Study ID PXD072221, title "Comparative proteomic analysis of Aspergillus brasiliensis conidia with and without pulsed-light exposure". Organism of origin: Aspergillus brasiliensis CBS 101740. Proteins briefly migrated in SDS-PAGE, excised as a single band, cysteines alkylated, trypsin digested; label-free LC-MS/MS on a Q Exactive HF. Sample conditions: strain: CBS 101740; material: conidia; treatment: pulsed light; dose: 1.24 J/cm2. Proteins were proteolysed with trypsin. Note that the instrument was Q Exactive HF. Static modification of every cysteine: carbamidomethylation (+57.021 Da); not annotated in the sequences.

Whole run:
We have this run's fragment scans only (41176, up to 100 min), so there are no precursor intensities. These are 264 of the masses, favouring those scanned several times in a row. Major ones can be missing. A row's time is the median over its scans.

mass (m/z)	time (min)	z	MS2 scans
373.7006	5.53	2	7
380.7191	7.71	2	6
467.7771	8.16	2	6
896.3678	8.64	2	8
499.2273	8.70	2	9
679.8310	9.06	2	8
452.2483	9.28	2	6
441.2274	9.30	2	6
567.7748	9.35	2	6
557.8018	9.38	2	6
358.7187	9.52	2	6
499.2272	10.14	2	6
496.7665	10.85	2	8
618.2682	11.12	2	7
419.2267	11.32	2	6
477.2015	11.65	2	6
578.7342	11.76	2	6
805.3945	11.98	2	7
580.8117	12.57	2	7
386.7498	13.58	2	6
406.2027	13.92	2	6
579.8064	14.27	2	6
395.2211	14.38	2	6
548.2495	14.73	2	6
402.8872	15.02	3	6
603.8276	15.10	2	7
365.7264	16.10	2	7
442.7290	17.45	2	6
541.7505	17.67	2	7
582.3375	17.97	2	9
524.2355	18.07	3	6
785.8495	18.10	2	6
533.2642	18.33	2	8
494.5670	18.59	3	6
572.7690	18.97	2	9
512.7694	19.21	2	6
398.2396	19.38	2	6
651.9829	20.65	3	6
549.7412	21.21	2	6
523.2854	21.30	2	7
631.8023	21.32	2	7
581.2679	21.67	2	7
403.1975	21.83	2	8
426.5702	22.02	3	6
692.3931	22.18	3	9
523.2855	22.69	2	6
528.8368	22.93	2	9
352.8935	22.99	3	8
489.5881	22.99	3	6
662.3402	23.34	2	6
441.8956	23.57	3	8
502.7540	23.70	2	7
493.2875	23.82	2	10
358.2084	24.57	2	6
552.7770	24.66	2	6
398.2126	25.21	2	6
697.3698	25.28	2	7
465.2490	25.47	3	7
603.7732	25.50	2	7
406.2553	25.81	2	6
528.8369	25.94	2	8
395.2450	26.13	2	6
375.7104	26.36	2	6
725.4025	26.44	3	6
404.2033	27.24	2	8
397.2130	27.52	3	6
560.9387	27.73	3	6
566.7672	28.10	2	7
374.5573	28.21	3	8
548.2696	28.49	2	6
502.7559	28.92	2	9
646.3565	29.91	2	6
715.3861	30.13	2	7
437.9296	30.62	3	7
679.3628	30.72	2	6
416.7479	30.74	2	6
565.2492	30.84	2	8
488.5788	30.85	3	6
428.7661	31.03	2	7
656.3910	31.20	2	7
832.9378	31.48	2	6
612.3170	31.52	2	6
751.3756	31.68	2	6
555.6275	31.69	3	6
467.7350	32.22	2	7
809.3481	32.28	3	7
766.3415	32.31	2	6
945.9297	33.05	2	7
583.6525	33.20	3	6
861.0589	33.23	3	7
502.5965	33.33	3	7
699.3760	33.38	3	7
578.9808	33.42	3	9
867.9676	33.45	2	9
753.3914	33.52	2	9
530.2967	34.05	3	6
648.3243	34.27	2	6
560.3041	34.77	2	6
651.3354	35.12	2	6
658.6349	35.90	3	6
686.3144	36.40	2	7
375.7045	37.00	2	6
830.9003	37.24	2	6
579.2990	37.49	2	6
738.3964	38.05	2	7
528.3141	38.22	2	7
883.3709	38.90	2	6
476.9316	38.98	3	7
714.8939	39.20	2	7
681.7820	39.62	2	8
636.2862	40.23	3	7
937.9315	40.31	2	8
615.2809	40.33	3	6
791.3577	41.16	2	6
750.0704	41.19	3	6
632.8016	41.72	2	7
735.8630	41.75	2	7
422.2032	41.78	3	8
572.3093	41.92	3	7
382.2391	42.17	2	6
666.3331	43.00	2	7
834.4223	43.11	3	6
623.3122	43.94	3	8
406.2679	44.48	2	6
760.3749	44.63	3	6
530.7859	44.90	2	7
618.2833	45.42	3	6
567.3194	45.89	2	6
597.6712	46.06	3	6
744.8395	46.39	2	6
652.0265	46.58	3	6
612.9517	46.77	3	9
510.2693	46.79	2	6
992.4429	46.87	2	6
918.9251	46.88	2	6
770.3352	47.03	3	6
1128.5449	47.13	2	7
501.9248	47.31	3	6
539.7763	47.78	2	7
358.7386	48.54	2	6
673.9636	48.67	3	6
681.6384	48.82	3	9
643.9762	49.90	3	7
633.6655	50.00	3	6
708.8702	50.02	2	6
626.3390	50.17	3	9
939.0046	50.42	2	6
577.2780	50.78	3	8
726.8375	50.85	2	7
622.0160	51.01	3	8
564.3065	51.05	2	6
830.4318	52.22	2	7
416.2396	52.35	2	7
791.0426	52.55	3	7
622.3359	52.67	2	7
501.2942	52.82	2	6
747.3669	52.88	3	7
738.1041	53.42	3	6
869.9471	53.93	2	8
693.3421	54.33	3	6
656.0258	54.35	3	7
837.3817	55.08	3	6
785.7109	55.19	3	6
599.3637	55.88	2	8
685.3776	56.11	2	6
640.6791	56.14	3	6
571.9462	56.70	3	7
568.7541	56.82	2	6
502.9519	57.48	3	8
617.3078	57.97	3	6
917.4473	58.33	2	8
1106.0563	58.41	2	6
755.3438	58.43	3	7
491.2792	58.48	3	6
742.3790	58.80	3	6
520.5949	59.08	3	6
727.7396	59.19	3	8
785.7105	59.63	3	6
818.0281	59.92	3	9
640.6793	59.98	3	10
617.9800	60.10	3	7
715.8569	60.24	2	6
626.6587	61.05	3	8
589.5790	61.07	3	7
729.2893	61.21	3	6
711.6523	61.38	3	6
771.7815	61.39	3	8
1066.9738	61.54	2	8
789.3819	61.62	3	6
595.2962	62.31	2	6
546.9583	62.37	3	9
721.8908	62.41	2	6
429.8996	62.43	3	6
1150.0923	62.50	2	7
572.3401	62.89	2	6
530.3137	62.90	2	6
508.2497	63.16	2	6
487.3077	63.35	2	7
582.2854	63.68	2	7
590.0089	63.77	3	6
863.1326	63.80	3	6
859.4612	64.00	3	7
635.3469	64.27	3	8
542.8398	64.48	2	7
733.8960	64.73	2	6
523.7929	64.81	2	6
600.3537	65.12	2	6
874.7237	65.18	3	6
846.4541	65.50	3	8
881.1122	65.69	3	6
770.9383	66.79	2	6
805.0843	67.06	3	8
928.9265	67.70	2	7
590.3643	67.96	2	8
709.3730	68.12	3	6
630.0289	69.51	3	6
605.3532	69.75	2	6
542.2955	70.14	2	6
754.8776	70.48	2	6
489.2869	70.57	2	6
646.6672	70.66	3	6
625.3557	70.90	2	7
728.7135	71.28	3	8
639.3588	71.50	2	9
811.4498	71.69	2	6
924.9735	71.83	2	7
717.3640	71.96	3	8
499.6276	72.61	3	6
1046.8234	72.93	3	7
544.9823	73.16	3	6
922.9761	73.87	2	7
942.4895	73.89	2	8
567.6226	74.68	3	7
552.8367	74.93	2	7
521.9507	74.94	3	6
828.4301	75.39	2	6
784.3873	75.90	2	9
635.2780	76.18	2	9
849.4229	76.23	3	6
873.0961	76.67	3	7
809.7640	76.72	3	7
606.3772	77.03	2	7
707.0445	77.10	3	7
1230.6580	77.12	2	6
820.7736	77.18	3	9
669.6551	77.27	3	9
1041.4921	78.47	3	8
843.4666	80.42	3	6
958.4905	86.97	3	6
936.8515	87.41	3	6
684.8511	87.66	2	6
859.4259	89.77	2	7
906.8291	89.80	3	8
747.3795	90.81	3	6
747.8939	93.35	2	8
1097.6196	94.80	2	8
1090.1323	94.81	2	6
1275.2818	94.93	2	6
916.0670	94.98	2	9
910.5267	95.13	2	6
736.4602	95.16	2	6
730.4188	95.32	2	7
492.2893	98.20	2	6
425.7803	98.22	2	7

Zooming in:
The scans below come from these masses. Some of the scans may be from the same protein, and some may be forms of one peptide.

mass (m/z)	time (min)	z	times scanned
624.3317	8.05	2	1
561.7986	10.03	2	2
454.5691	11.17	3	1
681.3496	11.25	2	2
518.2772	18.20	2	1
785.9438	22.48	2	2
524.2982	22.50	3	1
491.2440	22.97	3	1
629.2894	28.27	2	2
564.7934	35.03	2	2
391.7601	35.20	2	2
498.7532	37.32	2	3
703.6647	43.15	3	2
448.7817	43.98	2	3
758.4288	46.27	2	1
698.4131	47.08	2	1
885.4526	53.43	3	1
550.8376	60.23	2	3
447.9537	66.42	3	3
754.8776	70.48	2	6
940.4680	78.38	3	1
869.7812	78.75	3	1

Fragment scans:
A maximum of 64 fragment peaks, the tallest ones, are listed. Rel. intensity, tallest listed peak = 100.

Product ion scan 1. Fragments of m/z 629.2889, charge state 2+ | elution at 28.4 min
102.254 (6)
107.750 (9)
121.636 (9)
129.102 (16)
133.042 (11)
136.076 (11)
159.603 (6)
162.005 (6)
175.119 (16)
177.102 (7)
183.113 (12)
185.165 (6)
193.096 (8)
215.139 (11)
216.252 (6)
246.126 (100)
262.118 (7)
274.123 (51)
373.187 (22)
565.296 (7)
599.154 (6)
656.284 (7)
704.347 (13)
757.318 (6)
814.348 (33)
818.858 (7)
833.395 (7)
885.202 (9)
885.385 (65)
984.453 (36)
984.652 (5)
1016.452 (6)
Annotated peaks: y1 +R (175.119), y5 (656.284), y6 +T (757.318), y7 +G (814.348), y8 +A (885.385), y9 +V (984.453), b2 +CL (274.123), b3 +V (373.187), a1 (133.042), a2 (246.126), imm(Y) (136.076)
Peptide: CLVAGTSAYCR
Assignment confidence: confident, 99%
Other candidates: none
From: Serine hydroxymethyltransferase (ASPBRDRAFT_43425, A0A1L9UK25)

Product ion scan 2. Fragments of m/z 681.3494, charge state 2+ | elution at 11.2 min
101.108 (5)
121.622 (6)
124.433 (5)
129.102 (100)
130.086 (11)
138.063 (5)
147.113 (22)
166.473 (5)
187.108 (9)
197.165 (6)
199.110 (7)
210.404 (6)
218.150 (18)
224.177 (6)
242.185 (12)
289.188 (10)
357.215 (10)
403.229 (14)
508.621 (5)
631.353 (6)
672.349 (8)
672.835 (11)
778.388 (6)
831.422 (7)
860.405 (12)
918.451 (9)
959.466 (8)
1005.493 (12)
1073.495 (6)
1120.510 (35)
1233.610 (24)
Annotated peaks: y1 +K (147.113), y2 +A (218.150), y3 +A (289.188), y4 +N (403.229), y6 +EV (631.353), y8 +AE (831.422), y9 +S (918.451), y10 +S (1005.493), y11 +D (1120.510), y12 +L (1233.610), b2 +KL (242.185), b3 +D (357.215), b8 (860.405), b9 +V (959.466), b10 +N (1073.495), y1-H2O (129.102), y1-NH3 (130.086), b2-H2O (224.177), a1 (101.108), precursor-H2O++ (672.349), precursor-NH3++ (672.835)
Peptide: KLDSSAEEVNAAK
Assignment confidence: confident, 99%
Other candidates: none
From: 60S ribosomal protein L13 (ASPBRDRAFT_49821, A0A1L9UYP9)

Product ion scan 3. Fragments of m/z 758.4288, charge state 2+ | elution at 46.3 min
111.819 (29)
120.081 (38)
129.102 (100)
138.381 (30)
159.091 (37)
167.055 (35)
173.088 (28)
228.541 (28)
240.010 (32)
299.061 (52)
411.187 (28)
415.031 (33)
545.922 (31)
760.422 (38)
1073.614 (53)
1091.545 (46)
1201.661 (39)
Annotated peaks: y7 (760.422), y10 +SLI (1073.614), y11 +Q (1201.661), y1-H2O (129.102), imm(W) (159.091)
Peptide: KWQSLIEANVTVK
Assignment confidence: fairly confident, 90%
Other candidates: none
From: Small ribosomal subunit protein eS1 (RPS1, A0A1L9UAU6)

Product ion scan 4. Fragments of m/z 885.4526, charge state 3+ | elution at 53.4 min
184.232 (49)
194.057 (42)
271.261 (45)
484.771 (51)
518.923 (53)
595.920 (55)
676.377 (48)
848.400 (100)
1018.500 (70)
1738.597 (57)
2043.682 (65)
Annotated peaks: y8++ (484.771), y15++ (848.400), y18++ +LNL (1018.500)
Peptide: FDLGALLNLHGESTTDDKGHKVER at M+2
Assignment confidence: tentative, 60%
Other candidates: another sequence or form (tentative, 40%)
From: Small ribosomal subunit protein eS1 (RPS1, A0A1L9UAU6), if the peptide is right

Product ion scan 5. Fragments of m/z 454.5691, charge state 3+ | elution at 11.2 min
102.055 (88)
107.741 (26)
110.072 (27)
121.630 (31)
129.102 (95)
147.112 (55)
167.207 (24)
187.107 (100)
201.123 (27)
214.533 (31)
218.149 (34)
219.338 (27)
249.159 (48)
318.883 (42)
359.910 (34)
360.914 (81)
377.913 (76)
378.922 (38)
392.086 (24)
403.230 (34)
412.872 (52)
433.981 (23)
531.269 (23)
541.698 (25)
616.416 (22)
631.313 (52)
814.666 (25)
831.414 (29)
The same neutral mass as scan 2, at another charge and at about the same time. Recurring here: scan 2's y1, y2, y4 and y8.
Annotated peaks: y1 +K (147.112), y2 +A (218.149), y4 +NA (403.230), y8 (831.414), b5 (531.269), y1-H2O (129.102), y2-NH3 (201.123), imm(E) (102.055)
Peptide: KLDSSAEEVNAAK
Assignment confidence: fairly confident, 90%
Other candidates: none
From: 60S ribosomal protein L13 (ASPBRDRAFT_49821, A0A1L9UYP9)

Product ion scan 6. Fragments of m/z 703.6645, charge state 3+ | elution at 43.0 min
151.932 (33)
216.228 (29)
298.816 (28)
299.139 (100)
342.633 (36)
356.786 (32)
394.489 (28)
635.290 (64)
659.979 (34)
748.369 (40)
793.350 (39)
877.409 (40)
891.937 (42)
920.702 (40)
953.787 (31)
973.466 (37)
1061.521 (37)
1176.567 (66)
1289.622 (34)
Annotated peaks: y5 (635.290), y6 +L (748.369), y7 +E (877.409), y9 +AI (1061.521), y10 +D (1176.567), y16++ (891.937), y17++ +Y (973.466), a2 (299.139)
Peptide: YYGGNQHIDAIELTCQAR
Assignment confidence: fairly confident, 90%
Other candidates: none
From: Serine hydroxymethyltransferase (ASPBRDRAFT_43425, A0A1L9UK25)

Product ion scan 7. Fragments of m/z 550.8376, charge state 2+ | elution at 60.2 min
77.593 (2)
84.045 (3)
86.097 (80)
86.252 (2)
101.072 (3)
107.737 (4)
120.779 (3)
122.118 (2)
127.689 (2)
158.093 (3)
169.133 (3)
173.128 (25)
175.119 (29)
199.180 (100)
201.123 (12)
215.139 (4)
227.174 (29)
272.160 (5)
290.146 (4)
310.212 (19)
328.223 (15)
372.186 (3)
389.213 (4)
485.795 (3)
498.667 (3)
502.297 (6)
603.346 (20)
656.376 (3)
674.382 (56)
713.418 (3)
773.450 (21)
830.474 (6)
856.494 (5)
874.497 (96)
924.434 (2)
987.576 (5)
Annotated peaks: y1 +R (175.119), y2 +D (290.146), y3 +V (389.213), y4 +L (502.297), y5 +T (603.346), y6 +A (674.382), y7 +V (773.450), y8 +T (874.497), y9 +I (987.576), b2 +LI (227.174), b3 +T (328.223), y1-NH3 (158.093), y3-NH3 (372.186), y6-H2O (656.376), y8-H2O (856.494), b3-H2O (310.212), a2 (199.180), int TV-CO (173.128), int TV (201.123), int IT (215.139), int TVA (272.160), imm(L/I) (86.097)
Peptide: LITVATLVDR
Assignment confidence: confident, 99%
Other candidates: none
From: 40S ribosomal protein S25 (ASPBRDRAFT_39634, A0A1L9US89)

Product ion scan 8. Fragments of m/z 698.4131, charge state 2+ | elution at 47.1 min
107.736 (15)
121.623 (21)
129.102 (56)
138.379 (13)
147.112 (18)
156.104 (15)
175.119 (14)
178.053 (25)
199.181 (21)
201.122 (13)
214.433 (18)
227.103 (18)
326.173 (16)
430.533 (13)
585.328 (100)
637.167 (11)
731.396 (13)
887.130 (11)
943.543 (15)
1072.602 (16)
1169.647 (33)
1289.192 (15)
Annotated peaks: y1 +K (147.112), y6 (731.396), y8 +VI (943.543), y9 +E (1072.602), y10 +P (1169.647), y10++ (585.328), y1-H2O (129.102), a2 (199.181), int PE (227.103), int PEV (326.173)
Peptide: LIPEVIGREIEK
Assignment confidence: fairly confident, 90%
Other candidates: none
From: Small ribosomal subunit protein eS1 (RPS1, A0A1L9UAU6)

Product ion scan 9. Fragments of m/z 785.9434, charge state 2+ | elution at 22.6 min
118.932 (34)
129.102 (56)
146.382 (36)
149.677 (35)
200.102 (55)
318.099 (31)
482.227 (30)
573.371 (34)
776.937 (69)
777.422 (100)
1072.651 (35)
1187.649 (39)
Annotated peaks: y5 (573.371), y9 (1072.651), y10 +D (1187.649), b2 +QA (200.102), y1-H2O (129.102), b5-NH3 (482.227), precursor-H2O++ (776.937), precursor-NH3++ (777.422)
Peptide: QALADLEEKGQIKK
Assignment confidence: fairly confident, 90%
Other candidates: none
From: 40S ribosomal protein S25 (ASPBRDRAFT_39634, A0A1L9US89)

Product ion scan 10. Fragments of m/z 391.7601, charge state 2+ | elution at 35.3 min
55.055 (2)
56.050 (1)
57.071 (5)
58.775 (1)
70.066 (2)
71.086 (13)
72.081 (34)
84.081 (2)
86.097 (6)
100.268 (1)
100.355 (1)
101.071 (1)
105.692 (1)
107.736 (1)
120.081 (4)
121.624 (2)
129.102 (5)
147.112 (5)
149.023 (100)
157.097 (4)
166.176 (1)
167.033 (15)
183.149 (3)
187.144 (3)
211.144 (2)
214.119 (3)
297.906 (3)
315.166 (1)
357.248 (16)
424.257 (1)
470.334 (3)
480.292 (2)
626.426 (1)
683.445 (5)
Annotated peaks: y1 +K (147.112), y3 +PI (357.248), y4 +L (470.334), y6 +GV (626.426), y7 +G (683.445), b2 +VG (157.097), b3 +G (214.119), a2 (129.102), imm(P) (70.066), imm(V) (72.081), imm(K-NH3) (84.081), imm(L/I) (86.097)
Peptide: VGGVLPIK
Assignment confidence: confident, 99%
Other candidates: none
From: 60S ribosomal protein L13 (ASPBRDRAFT_49821, A0A1L9UYP9)

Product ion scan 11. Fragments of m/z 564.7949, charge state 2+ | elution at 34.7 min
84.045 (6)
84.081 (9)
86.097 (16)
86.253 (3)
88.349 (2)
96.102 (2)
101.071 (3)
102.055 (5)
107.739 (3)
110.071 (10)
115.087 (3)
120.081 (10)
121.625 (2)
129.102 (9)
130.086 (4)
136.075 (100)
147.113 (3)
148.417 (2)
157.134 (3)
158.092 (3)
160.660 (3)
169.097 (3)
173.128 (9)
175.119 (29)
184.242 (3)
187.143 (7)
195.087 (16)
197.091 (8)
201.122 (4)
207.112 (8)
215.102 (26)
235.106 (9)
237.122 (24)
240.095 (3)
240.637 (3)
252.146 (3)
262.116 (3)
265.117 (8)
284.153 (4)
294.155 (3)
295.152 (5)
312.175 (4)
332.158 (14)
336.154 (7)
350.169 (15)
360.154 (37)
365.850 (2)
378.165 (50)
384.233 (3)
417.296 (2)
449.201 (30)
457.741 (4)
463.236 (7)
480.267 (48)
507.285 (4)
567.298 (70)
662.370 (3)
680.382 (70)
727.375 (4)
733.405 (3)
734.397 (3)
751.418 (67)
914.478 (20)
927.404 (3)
Annotated peaks: y1 +R (175.119), y2 +H (312.175), y4 +PA (480.267), y5 +S (567.298), y5++ (284.153), y6 +L (680.382), y7 +A (751.418), y8 +Y (914.478), y8++ (457.741), b2 +[Acetyl]-AT (215.102), b3 +Y (378.165), b4 +A (449.201), y1-NH3 (158.092), y2-NH3 (295.152), y4-NH3 (463.236), y6-H2O (662.370), y7-H2O (733.405), y7-NH3 (734.397), b2-H2O (197.091), b3-H2O (360.154), a3 (350.169), int PA (169.097), int LS-CO (173.128), int LS (201.122), int YA-CO (207.112), int YA (235.106), int TY-CO (237.122), int TY (265.117), int TYA (336.154), imm(L/I) (86.097), imm(H) (110.071), imm(Y) (136.075)
Peptide: [Acetyl]-ATYALSPAHR
Assignment confidence: confident, 99%
Other candidates: none
From: Serine hydroxymethyltransferase (ASPBRDRAFT_43425, A0A1L9UK25)

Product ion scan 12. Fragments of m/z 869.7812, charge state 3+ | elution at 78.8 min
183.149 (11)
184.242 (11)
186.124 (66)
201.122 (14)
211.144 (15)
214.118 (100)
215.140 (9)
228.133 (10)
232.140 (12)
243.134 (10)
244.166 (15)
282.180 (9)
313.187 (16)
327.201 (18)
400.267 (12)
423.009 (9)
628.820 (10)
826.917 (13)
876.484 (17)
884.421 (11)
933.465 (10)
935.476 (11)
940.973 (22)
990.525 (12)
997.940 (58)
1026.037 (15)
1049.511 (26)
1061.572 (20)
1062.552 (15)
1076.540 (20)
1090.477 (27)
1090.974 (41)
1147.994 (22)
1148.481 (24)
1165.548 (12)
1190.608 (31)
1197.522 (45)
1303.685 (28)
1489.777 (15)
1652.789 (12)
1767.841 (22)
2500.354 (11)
Annotated peaks: y2 +PK (244.166), y3 +R (400.267), y7 (876.484), y8 +N (990.525), y9 +A (1061.572), y10 +E (1190.608), y11 +L (1303.685), y13 +DA (1489.777), y14++ +Y (826.917), y15 +D (1767.841), y15++ (884.421), y16++ +I (940.973), y18++ +GI (1026.037), y19++ +T (1076.540), b2 +VN (214.118), b3 +L (327.201), a2 (186.124), int LE-CO (215.140), int NL (228.133), int LE (243.134)
Peptide: VNLETGIIDYDALEANAELYRPK
Assignment confidence: confident, 99%
Other candidates: none
From: Serine hydroxymethyltransferase (ASPBRDRAFT_43425, A0A1L9UK25)

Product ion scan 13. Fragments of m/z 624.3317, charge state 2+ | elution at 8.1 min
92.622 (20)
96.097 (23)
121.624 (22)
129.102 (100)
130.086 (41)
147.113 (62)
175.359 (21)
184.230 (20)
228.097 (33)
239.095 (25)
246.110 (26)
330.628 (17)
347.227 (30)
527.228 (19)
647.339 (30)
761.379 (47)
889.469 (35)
Annotated peaks: y1 +K (147.113), y3 +SL (347.227), y6 +AND (647.339), y7 +N (761.379), y8 +K (889.469), b3 +TSG (246.110), y1-H2O (129.102), y1-NH3 (130.086), b3-H2O (228.097)
Peptide: TSGLKNANDSLK
Assignment confidence: confident, 99%
Other candidates: none
From: Small ribosomal subunit protein eS1 (RPS1, A0A1L9UAU6)

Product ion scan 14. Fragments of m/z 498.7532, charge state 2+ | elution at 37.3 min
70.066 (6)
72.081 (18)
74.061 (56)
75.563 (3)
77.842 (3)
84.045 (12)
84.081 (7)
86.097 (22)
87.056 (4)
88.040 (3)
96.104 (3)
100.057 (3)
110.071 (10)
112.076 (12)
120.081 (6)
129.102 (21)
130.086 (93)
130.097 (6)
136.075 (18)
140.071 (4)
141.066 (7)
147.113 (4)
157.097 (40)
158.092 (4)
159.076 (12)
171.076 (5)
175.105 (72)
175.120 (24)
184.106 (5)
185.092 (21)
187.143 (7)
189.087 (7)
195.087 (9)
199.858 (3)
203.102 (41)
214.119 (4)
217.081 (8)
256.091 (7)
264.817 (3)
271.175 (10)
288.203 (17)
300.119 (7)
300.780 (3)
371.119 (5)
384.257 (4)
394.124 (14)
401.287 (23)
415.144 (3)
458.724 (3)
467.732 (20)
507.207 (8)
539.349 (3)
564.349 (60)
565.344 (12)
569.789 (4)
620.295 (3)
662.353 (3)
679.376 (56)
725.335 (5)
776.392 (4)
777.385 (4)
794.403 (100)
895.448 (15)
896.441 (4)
Annotated peaks: y1 +R (175.120), y2 +L (288.203), y3 +L (401.287), y4 +Y (564.349), y5 +D (679.376), y6 +D (794.403), y7 +T (895.448), b2 +TT (203.102), y1-NH3 (158.092), y2-NH3 (271.175), y3-NH3 (384.257), y5-NH3 (662.353), y6-H2O (776.392), b2-H2O (185.092), b3-H2O (300.119), b4-H2O (415.144), a1 (74.061), a2 (175.105), int TD-CO (189.087), int TD (217.081), int DDY (394.124), int DDYL (507.207), imm(L/I) (86.097), imm(D) (88.040), imm(Y) (136.075)
Peptide: TTDDYLLR
Assignment confidence: confident, 99%
Other candidates: none
From: Small ribosomal subunit protein eS1 (RPS1, A0A1L9UAU6)

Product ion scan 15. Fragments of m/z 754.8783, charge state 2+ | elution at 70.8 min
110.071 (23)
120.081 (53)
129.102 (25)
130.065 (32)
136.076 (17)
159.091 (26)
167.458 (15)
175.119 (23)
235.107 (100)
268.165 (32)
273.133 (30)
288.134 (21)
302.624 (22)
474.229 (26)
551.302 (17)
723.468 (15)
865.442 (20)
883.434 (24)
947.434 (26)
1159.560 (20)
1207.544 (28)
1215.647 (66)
Annotated peaks: nothing assigned
Peptide: no reliable match

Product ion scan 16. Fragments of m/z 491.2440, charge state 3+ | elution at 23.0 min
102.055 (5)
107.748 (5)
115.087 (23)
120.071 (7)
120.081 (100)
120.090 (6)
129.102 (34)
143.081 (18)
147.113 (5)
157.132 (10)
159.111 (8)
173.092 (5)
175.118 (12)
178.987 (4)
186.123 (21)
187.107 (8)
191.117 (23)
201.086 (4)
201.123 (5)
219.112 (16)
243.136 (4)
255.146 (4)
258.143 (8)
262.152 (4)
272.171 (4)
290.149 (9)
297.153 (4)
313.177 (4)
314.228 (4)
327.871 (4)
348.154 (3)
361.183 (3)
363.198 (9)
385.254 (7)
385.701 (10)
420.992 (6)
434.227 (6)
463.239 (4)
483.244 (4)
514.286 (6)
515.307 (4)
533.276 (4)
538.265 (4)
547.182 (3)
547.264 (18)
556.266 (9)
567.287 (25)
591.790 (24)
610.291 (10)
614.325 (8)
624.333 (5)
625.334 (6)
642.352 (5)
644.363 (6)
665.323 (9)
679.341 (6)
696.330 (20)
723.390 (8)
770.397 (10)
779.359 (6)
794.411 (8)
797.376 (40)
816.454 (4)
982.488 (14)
Annotated peaks: y1 +R (175.118), y2 +S (262.152), y3 +T (363.198), y5 +GF (567.287), y6 +E (696.330), y7 +T (797.376), y8++ +K (463.239), y9 +G (982.488), y10++ +E (556.266), y11++ +A (591.790), y12++ +F (665.323), b2 +AA (143.081), b3 +F (290.149), b4 +A (361.183), y7-H2O (779.359), y10-H2O++ (547.264), a2 (115.087), int AE-CO (173.092), int GK (186.123), int AF-CO (191.117), int AE (201.086), int AF (219.112), int FAE (348.154), imm(E) (102.055), imm(F) (120.081)
Peptide: AAFAEGKTEGFTSR
Assignment confidence: confident, 99%
Other candidates: none
From: 60S ribosomal protein L13 (ASPBRDRAFT_49821, A0A1L9UYP9)

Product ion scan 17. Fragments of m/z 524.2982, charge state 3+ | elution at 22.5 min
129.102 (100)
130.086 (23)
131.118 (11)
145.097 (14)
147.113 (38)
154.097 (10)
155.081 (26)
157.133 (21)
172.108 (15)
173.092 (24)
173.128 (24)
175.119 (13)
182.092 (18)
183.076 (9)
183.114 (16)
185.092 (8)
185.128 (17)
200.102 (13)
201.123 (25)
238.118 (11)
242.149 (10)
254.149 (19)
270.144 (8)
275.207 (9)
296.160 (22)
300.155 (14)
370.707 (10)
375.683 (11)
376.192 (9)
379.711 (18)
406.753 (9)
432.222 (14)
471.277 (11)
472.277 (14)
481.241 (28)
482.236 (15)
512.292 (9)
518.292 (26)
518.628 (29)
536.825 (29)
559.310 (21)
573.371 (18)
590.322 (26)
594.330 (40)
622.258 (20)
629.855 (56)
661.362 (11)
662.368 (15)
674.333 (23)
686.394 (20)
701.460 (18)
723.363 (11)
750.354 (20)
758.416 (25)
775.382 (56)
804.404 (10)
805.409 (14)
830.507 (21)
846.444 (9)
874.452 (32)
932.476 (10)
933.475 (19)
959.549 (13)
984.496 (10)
Annotated peaks: y1 +K (147.113), y2 +K (275.207), y5 +GQI (573.371), y6 +K (701.460), y7 +E (830.507), y8 +E (959.549), y9++ +L (536.825), y10++ +D (594.330), y11++ +A (629.855), y12++ +L (686.394), b2 +QA (200.102), y1-H2O (129.102), y1-NH3 (130.086), y7-H2O++ (406.753), y8-H2O++ (471.277), b2-H2O (182.092), b2-NH3 (183.076), b3-NH3 (296.160), b5-H2O (481.241), b7-H2O (723.363), a2 (172.108), precursor-H2O+++ (518.292), int LAD (300.155), precursor-H2O+++ isotope (518.628)
Peptide: QALADLEEKGQIKK
Assignment confidence: confident, 99%
Other candidates: none
From: 40S ribosomal protein S25 (ASPBRDRAFT_39634, A0A1L9US89)
Probable second peptide in the scan: LSSPATLNSR (2+), giving y1 (175.119), b2 (201.123), y3 (376.192), y5 (590.322), y6 (661.362), y7 (758.416), y9 (932.476)

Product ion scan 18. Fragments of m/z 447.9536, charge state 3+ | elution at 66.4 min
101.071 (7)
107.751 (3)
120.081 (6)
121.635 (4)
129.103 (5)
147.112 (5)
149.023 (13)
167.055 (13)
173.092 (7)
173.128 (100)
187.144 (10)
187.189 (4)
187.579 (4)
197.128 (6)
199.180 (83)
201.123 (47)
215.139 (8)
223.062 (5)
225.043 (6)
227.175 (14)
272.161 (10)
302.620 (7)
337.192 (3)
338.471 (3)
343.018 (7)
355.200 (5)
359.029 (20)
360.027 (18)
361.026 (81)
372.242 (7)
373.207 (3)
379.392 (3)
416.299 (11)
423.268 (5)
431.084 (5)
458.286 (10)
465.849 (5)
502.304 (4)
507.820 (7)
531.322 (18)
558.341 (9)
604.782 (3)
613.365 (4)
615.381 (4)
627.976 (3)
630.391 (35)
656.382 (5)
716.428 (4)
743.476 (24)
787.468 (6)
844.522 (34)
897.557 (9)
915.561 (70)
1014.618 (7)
Compared with scan 7, the neutral mass is about 241.18 Da heavier. Recurring here: that scan's b2. Moved by the same mass: that scan's y1 to 416.299 (y3 here), y2 to 531.322 (y4 here), y3 to 630.391 (y5 here), y4 to 743.476 (y6 here), y5 to 844.522 (y7 here).
Annotated peaks: y1 +K (147.112), y3 +RL (416.299), y4 +D (531.322), y5 +V (630.391), y6 +L (743.476), y6++ (372.242), y7 +T (844.522), y8 +A (915.561), y8++ (458.286), y9++ +V (507.820), y10++ +T (558.341), b2 +LI (227.175), y1-H2O (129.103), y5-NH3 (613.365), y8-H2O (897.557), a2 (199.180), int AT (173.092), int TV-CO (173.128), int IT-CO (187.144), int IT-H2O (197.128), int TV (201.123), int IT (215.139), int TVA (272.161), int TVAT (373.207)
Peptide: LITVATLVDRLK
Assignment confidence: confident, 99%
Other candidates: none
From: 40S ribosomal protein S25 (ASPBRDRAFT_39634, A0A1L9US89)

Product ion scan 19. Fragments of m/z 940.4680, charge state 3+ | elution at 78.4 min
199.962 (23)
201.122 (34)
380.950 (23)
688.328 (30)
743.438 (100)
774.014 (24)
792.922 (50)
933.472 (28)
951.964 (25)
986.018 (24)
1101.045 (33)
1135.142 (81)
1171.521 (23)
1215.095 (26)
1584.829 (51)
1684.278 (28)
Annotated peaks: y7 (933.472), y13 (1584.829), y13++ (792.922), y19++ (1101.045), y21++ +EV (1215.095)
Peptide: NQM[Oxidation]EVSLVDSDPEIAQIMEKEIQR at M+1
Assignment confidence: tentative, 55%
Other candidates: another sequence or form (tentative, 45%)
From: Serine hydroxymethyltransferase (ASPBRDRAFT_43425, A0A1L9UK25), if the peptide is right

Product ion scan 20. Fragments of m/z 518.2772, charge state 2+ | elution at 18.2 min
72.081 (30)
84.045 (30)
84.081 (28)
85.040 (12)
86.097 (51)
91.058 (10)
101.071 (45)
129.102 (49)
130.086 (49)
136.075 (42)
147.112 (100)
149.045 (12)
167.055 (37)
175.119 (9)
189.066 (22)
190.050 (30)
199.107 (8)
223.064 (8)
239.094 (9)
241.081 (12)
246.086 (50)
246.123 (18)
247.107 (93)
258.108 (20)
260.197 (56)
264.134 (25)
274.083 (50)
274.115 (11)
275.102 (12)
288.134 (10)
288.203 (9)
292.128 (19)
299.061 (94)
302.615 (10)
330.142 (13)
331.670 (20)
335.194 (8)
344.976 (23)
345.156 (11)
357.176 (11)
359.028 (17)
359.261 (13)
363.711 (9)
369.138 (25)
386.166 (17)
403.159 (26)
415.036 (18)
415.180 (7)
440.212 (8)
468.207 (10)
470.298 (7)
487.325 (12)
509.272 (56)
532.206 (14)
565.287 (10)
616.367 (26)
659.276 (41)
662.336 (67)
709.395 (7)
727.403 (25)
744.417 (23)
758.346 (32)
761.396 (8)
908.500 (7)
Annotated peaks: y1 +K (147.112), y2 +I (260.197), y3 +V (359.261), y4 +Q (487.325), y5 +E (616.367), y6 +Q (744.417), b2 +QY (292.128), y1-H2O (129.102), y1-NH3 (130.086), y4-NH3 (470.298), y6-NH3 (727.403), y6-H2O++ (363.711), b2-H2O (274.115), b2-NH3 (275.102), b3-NH3 (403.159), b4-NH3 (532.206), b5-H2O (659.276), b6-H2O (758.346), a1 (101.071), a2 (264.134), precursor-H2O++ (509.272), int QE (258.108), int EQV (357.176), int QEQ (386.166), imm(V) (72.081), imm(E-H2O) (84.045), imm(K-NH3) (84.081), imm(L/I) (86.097), imm(Y) (136.075)
Peptide: QYQEQVIK
Assignment confidence: confident, 99%
Other candidates: none
From: Serine hydroxymethyltransferase (ASPBRDRAFT_43425, A0A1L9UK25)

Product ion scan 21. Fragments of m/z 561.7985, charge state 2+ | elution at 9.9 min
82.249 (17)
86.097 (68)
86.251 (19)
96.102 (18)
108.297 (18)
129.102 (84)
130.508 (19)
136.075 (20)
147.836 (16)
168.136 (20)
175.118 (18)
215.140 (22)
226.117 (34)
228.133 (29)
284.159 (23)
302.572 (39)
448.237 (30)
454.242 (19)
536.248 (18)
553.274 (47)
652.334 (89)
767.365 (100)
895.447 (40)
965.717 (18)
Annotated peaks: y1 +R (175.118), y4 +QSY (553.274), y5 +V (652.334), y6 +D (767.365), y7 +K (895.447), y7++ (448.237), b2 +LN (228.133), y4-NH3 (536.248), imm(L/I) (86.097), imm(Y) (136.075)
Peptide: LNKDVQSYR
Assignment confidence: confident, 99%
Other candidates: none
From: 40S ribosomal protein S25 (ASPBRDRAFT_39634, A0A1L9US89)

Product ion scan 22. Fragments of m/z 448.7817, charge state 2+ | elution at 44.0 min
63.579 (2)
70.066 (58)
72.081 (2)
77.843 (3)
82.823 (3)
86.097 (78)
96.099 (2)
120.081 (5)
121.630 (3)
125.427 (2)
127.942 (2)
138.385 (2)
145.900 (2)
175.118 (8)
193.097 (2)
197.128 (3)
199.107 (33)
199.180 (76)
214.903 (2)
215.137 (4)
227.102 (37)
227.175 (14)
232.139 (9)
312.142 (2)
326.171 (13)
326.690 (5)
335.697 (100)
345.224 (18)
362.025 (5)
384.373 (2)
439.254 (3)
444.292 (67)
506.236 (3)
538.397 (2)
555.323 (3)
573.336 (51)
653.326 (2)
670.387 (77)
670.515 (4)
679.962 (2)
Compared with scan 8, the neutral mass is about 499.26 Da lighter. Shifted by that mass, divided by the ion's charge: scan 8's y6 to 232.139 (y2 here), y9 to 573.336 (y5 here), y10 to 670.387 (y6 here), y10++ to 335.697 (y6++ here).
Annotated peaks: y1 +R (175.118), y2 +G (232.139), y3 +I (345.224), y4 +V (444.292), y5 +E (573.336), y6 +P (670.387), y6++ (335.697), b2 +LI (227.175), y5-H2O (555.323), y6-H2O++ (326.690), a2 (199.180), int PE-CO (199.107), int PE (227.102), int PEV (326.171), int IPEV (439.254), imm(P) (70.066), imm(V) (72.081), imm(L/I) (86.097)
Peptide: LIPEVIGR
Assignment confidence: confident, 99%
Other candidates: none
From: Small ribosomal subunit protein eS1 (RPS1, A0A1L9UAU6)

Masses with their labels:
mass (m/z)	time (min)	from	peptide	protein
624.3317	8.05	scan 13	TSGLKNANDSLK	RPS1
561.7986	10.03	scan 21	LNKDVQSYR	40S ribosomal protein S25 (A0A1L9US89)
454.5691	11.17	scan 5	KLDSSAEEVNAAK	60S ribosomal protein L13 (A0A1L9UYP9)
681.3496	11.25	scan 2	KLDSSAEEVNAAK	60S ribosomal protein L13 (A0A1L9UYP9)
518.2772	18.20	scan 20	QYQEQVIK	Serine hydroxymethyltransferase (A0A1L9UK25)
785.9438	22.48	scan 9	QALADLEEKGQIKK	40S ribosomal protein S25 (A0A1L9US89)
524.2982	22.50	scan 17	QALADLEEKGQIKK	40S ribosomal protein S25 (A0A1L9US89)
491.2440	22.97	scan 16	AAFAEGKTEGFTSR	60S ribosomal protein L13 (A0A1L9UYP9)
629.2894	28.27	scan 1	CLVAGTSAYCR	Serine hydroxymethyltransferase (A0A1L9UK25)
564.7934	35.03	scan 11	[Acetyl]-ATYALSPAHR	Serine hydroxymethyltransferase (A0A1L9UK25)
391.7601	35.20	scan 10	VGGVLPIK	60S ribosomal protein L13 (A0A1L9UYP9)
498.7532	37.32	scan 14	TTDDYLLR	RPS1
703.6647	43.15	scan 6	YYGGNQHIDAIELTCQAR	Serine hydroxymethyltransferase (A0A1L9UK25)
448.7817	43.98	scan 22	LIPEVIGR	RPS1
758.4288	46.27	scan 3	KWQSLIEANVTVK	RPS1
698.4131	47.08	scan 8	LIPEVIGREIEK	RPS1
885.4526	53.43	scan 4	FDLGALLNLHGESTTDDKGHKVER at M+2 (uncertain)	RPS1, if the peptide is right
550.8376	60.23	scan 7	LITVATLVDR	40S ribosomal protein S25 (A0A1L9US89)
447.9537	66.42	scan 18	LITVATLVDRLK	40S ribosomal protein S25 (A0A1L9US89)
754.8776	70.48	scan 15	unassigned	-
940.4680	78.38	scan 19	NQM[Oxidation]EVSLVDSDPEIAQIMEKEIQR at M+1 (uncertain)	Serine hydroxymethyltransferase (A0A1L9UK25), if the peptide is right
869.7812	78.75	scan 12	VNLETGIIDYDALEANAELYRPK	Serine hydroxymethyltransferase (A0A1L9UK25)

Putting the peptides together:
- Scans 1, 6, 11, 12 and 20: 5 peptides of Serine hydroxymethyltransferase (ASPBRDRAFT_43425, A0A1L9UK25). These scans cover residues 2-11, 74-91, 166-199 and 318-325 of its 471 residues. Scan 19 may belong here too.
- Scans 2, 5, 10 and 16: 3 peptides of 60S ribosomal protein L13 (ASPBRDRAFT_49821, A0A1L9UYP9). These scans cover residues 135-169 of its 225 residues.
- Scans 3, 8, 13, 14 and 22: 5 peptides of Small ribosomal subunit protein eS1 (RPS1, A0A1L9UAU6). These scans cover residues 51-62, 116-136 and 188-199 of its 256 residues. Scan 4 may belong here too.
- Scans 7, 9, 17, 18 and 21: 4 peptides of 40S ribosomal protein S25 (ASPBRDRAFT_39634, A0A1L9US89). These scans cover residues 18-38 and 46-59 of its 87 residues.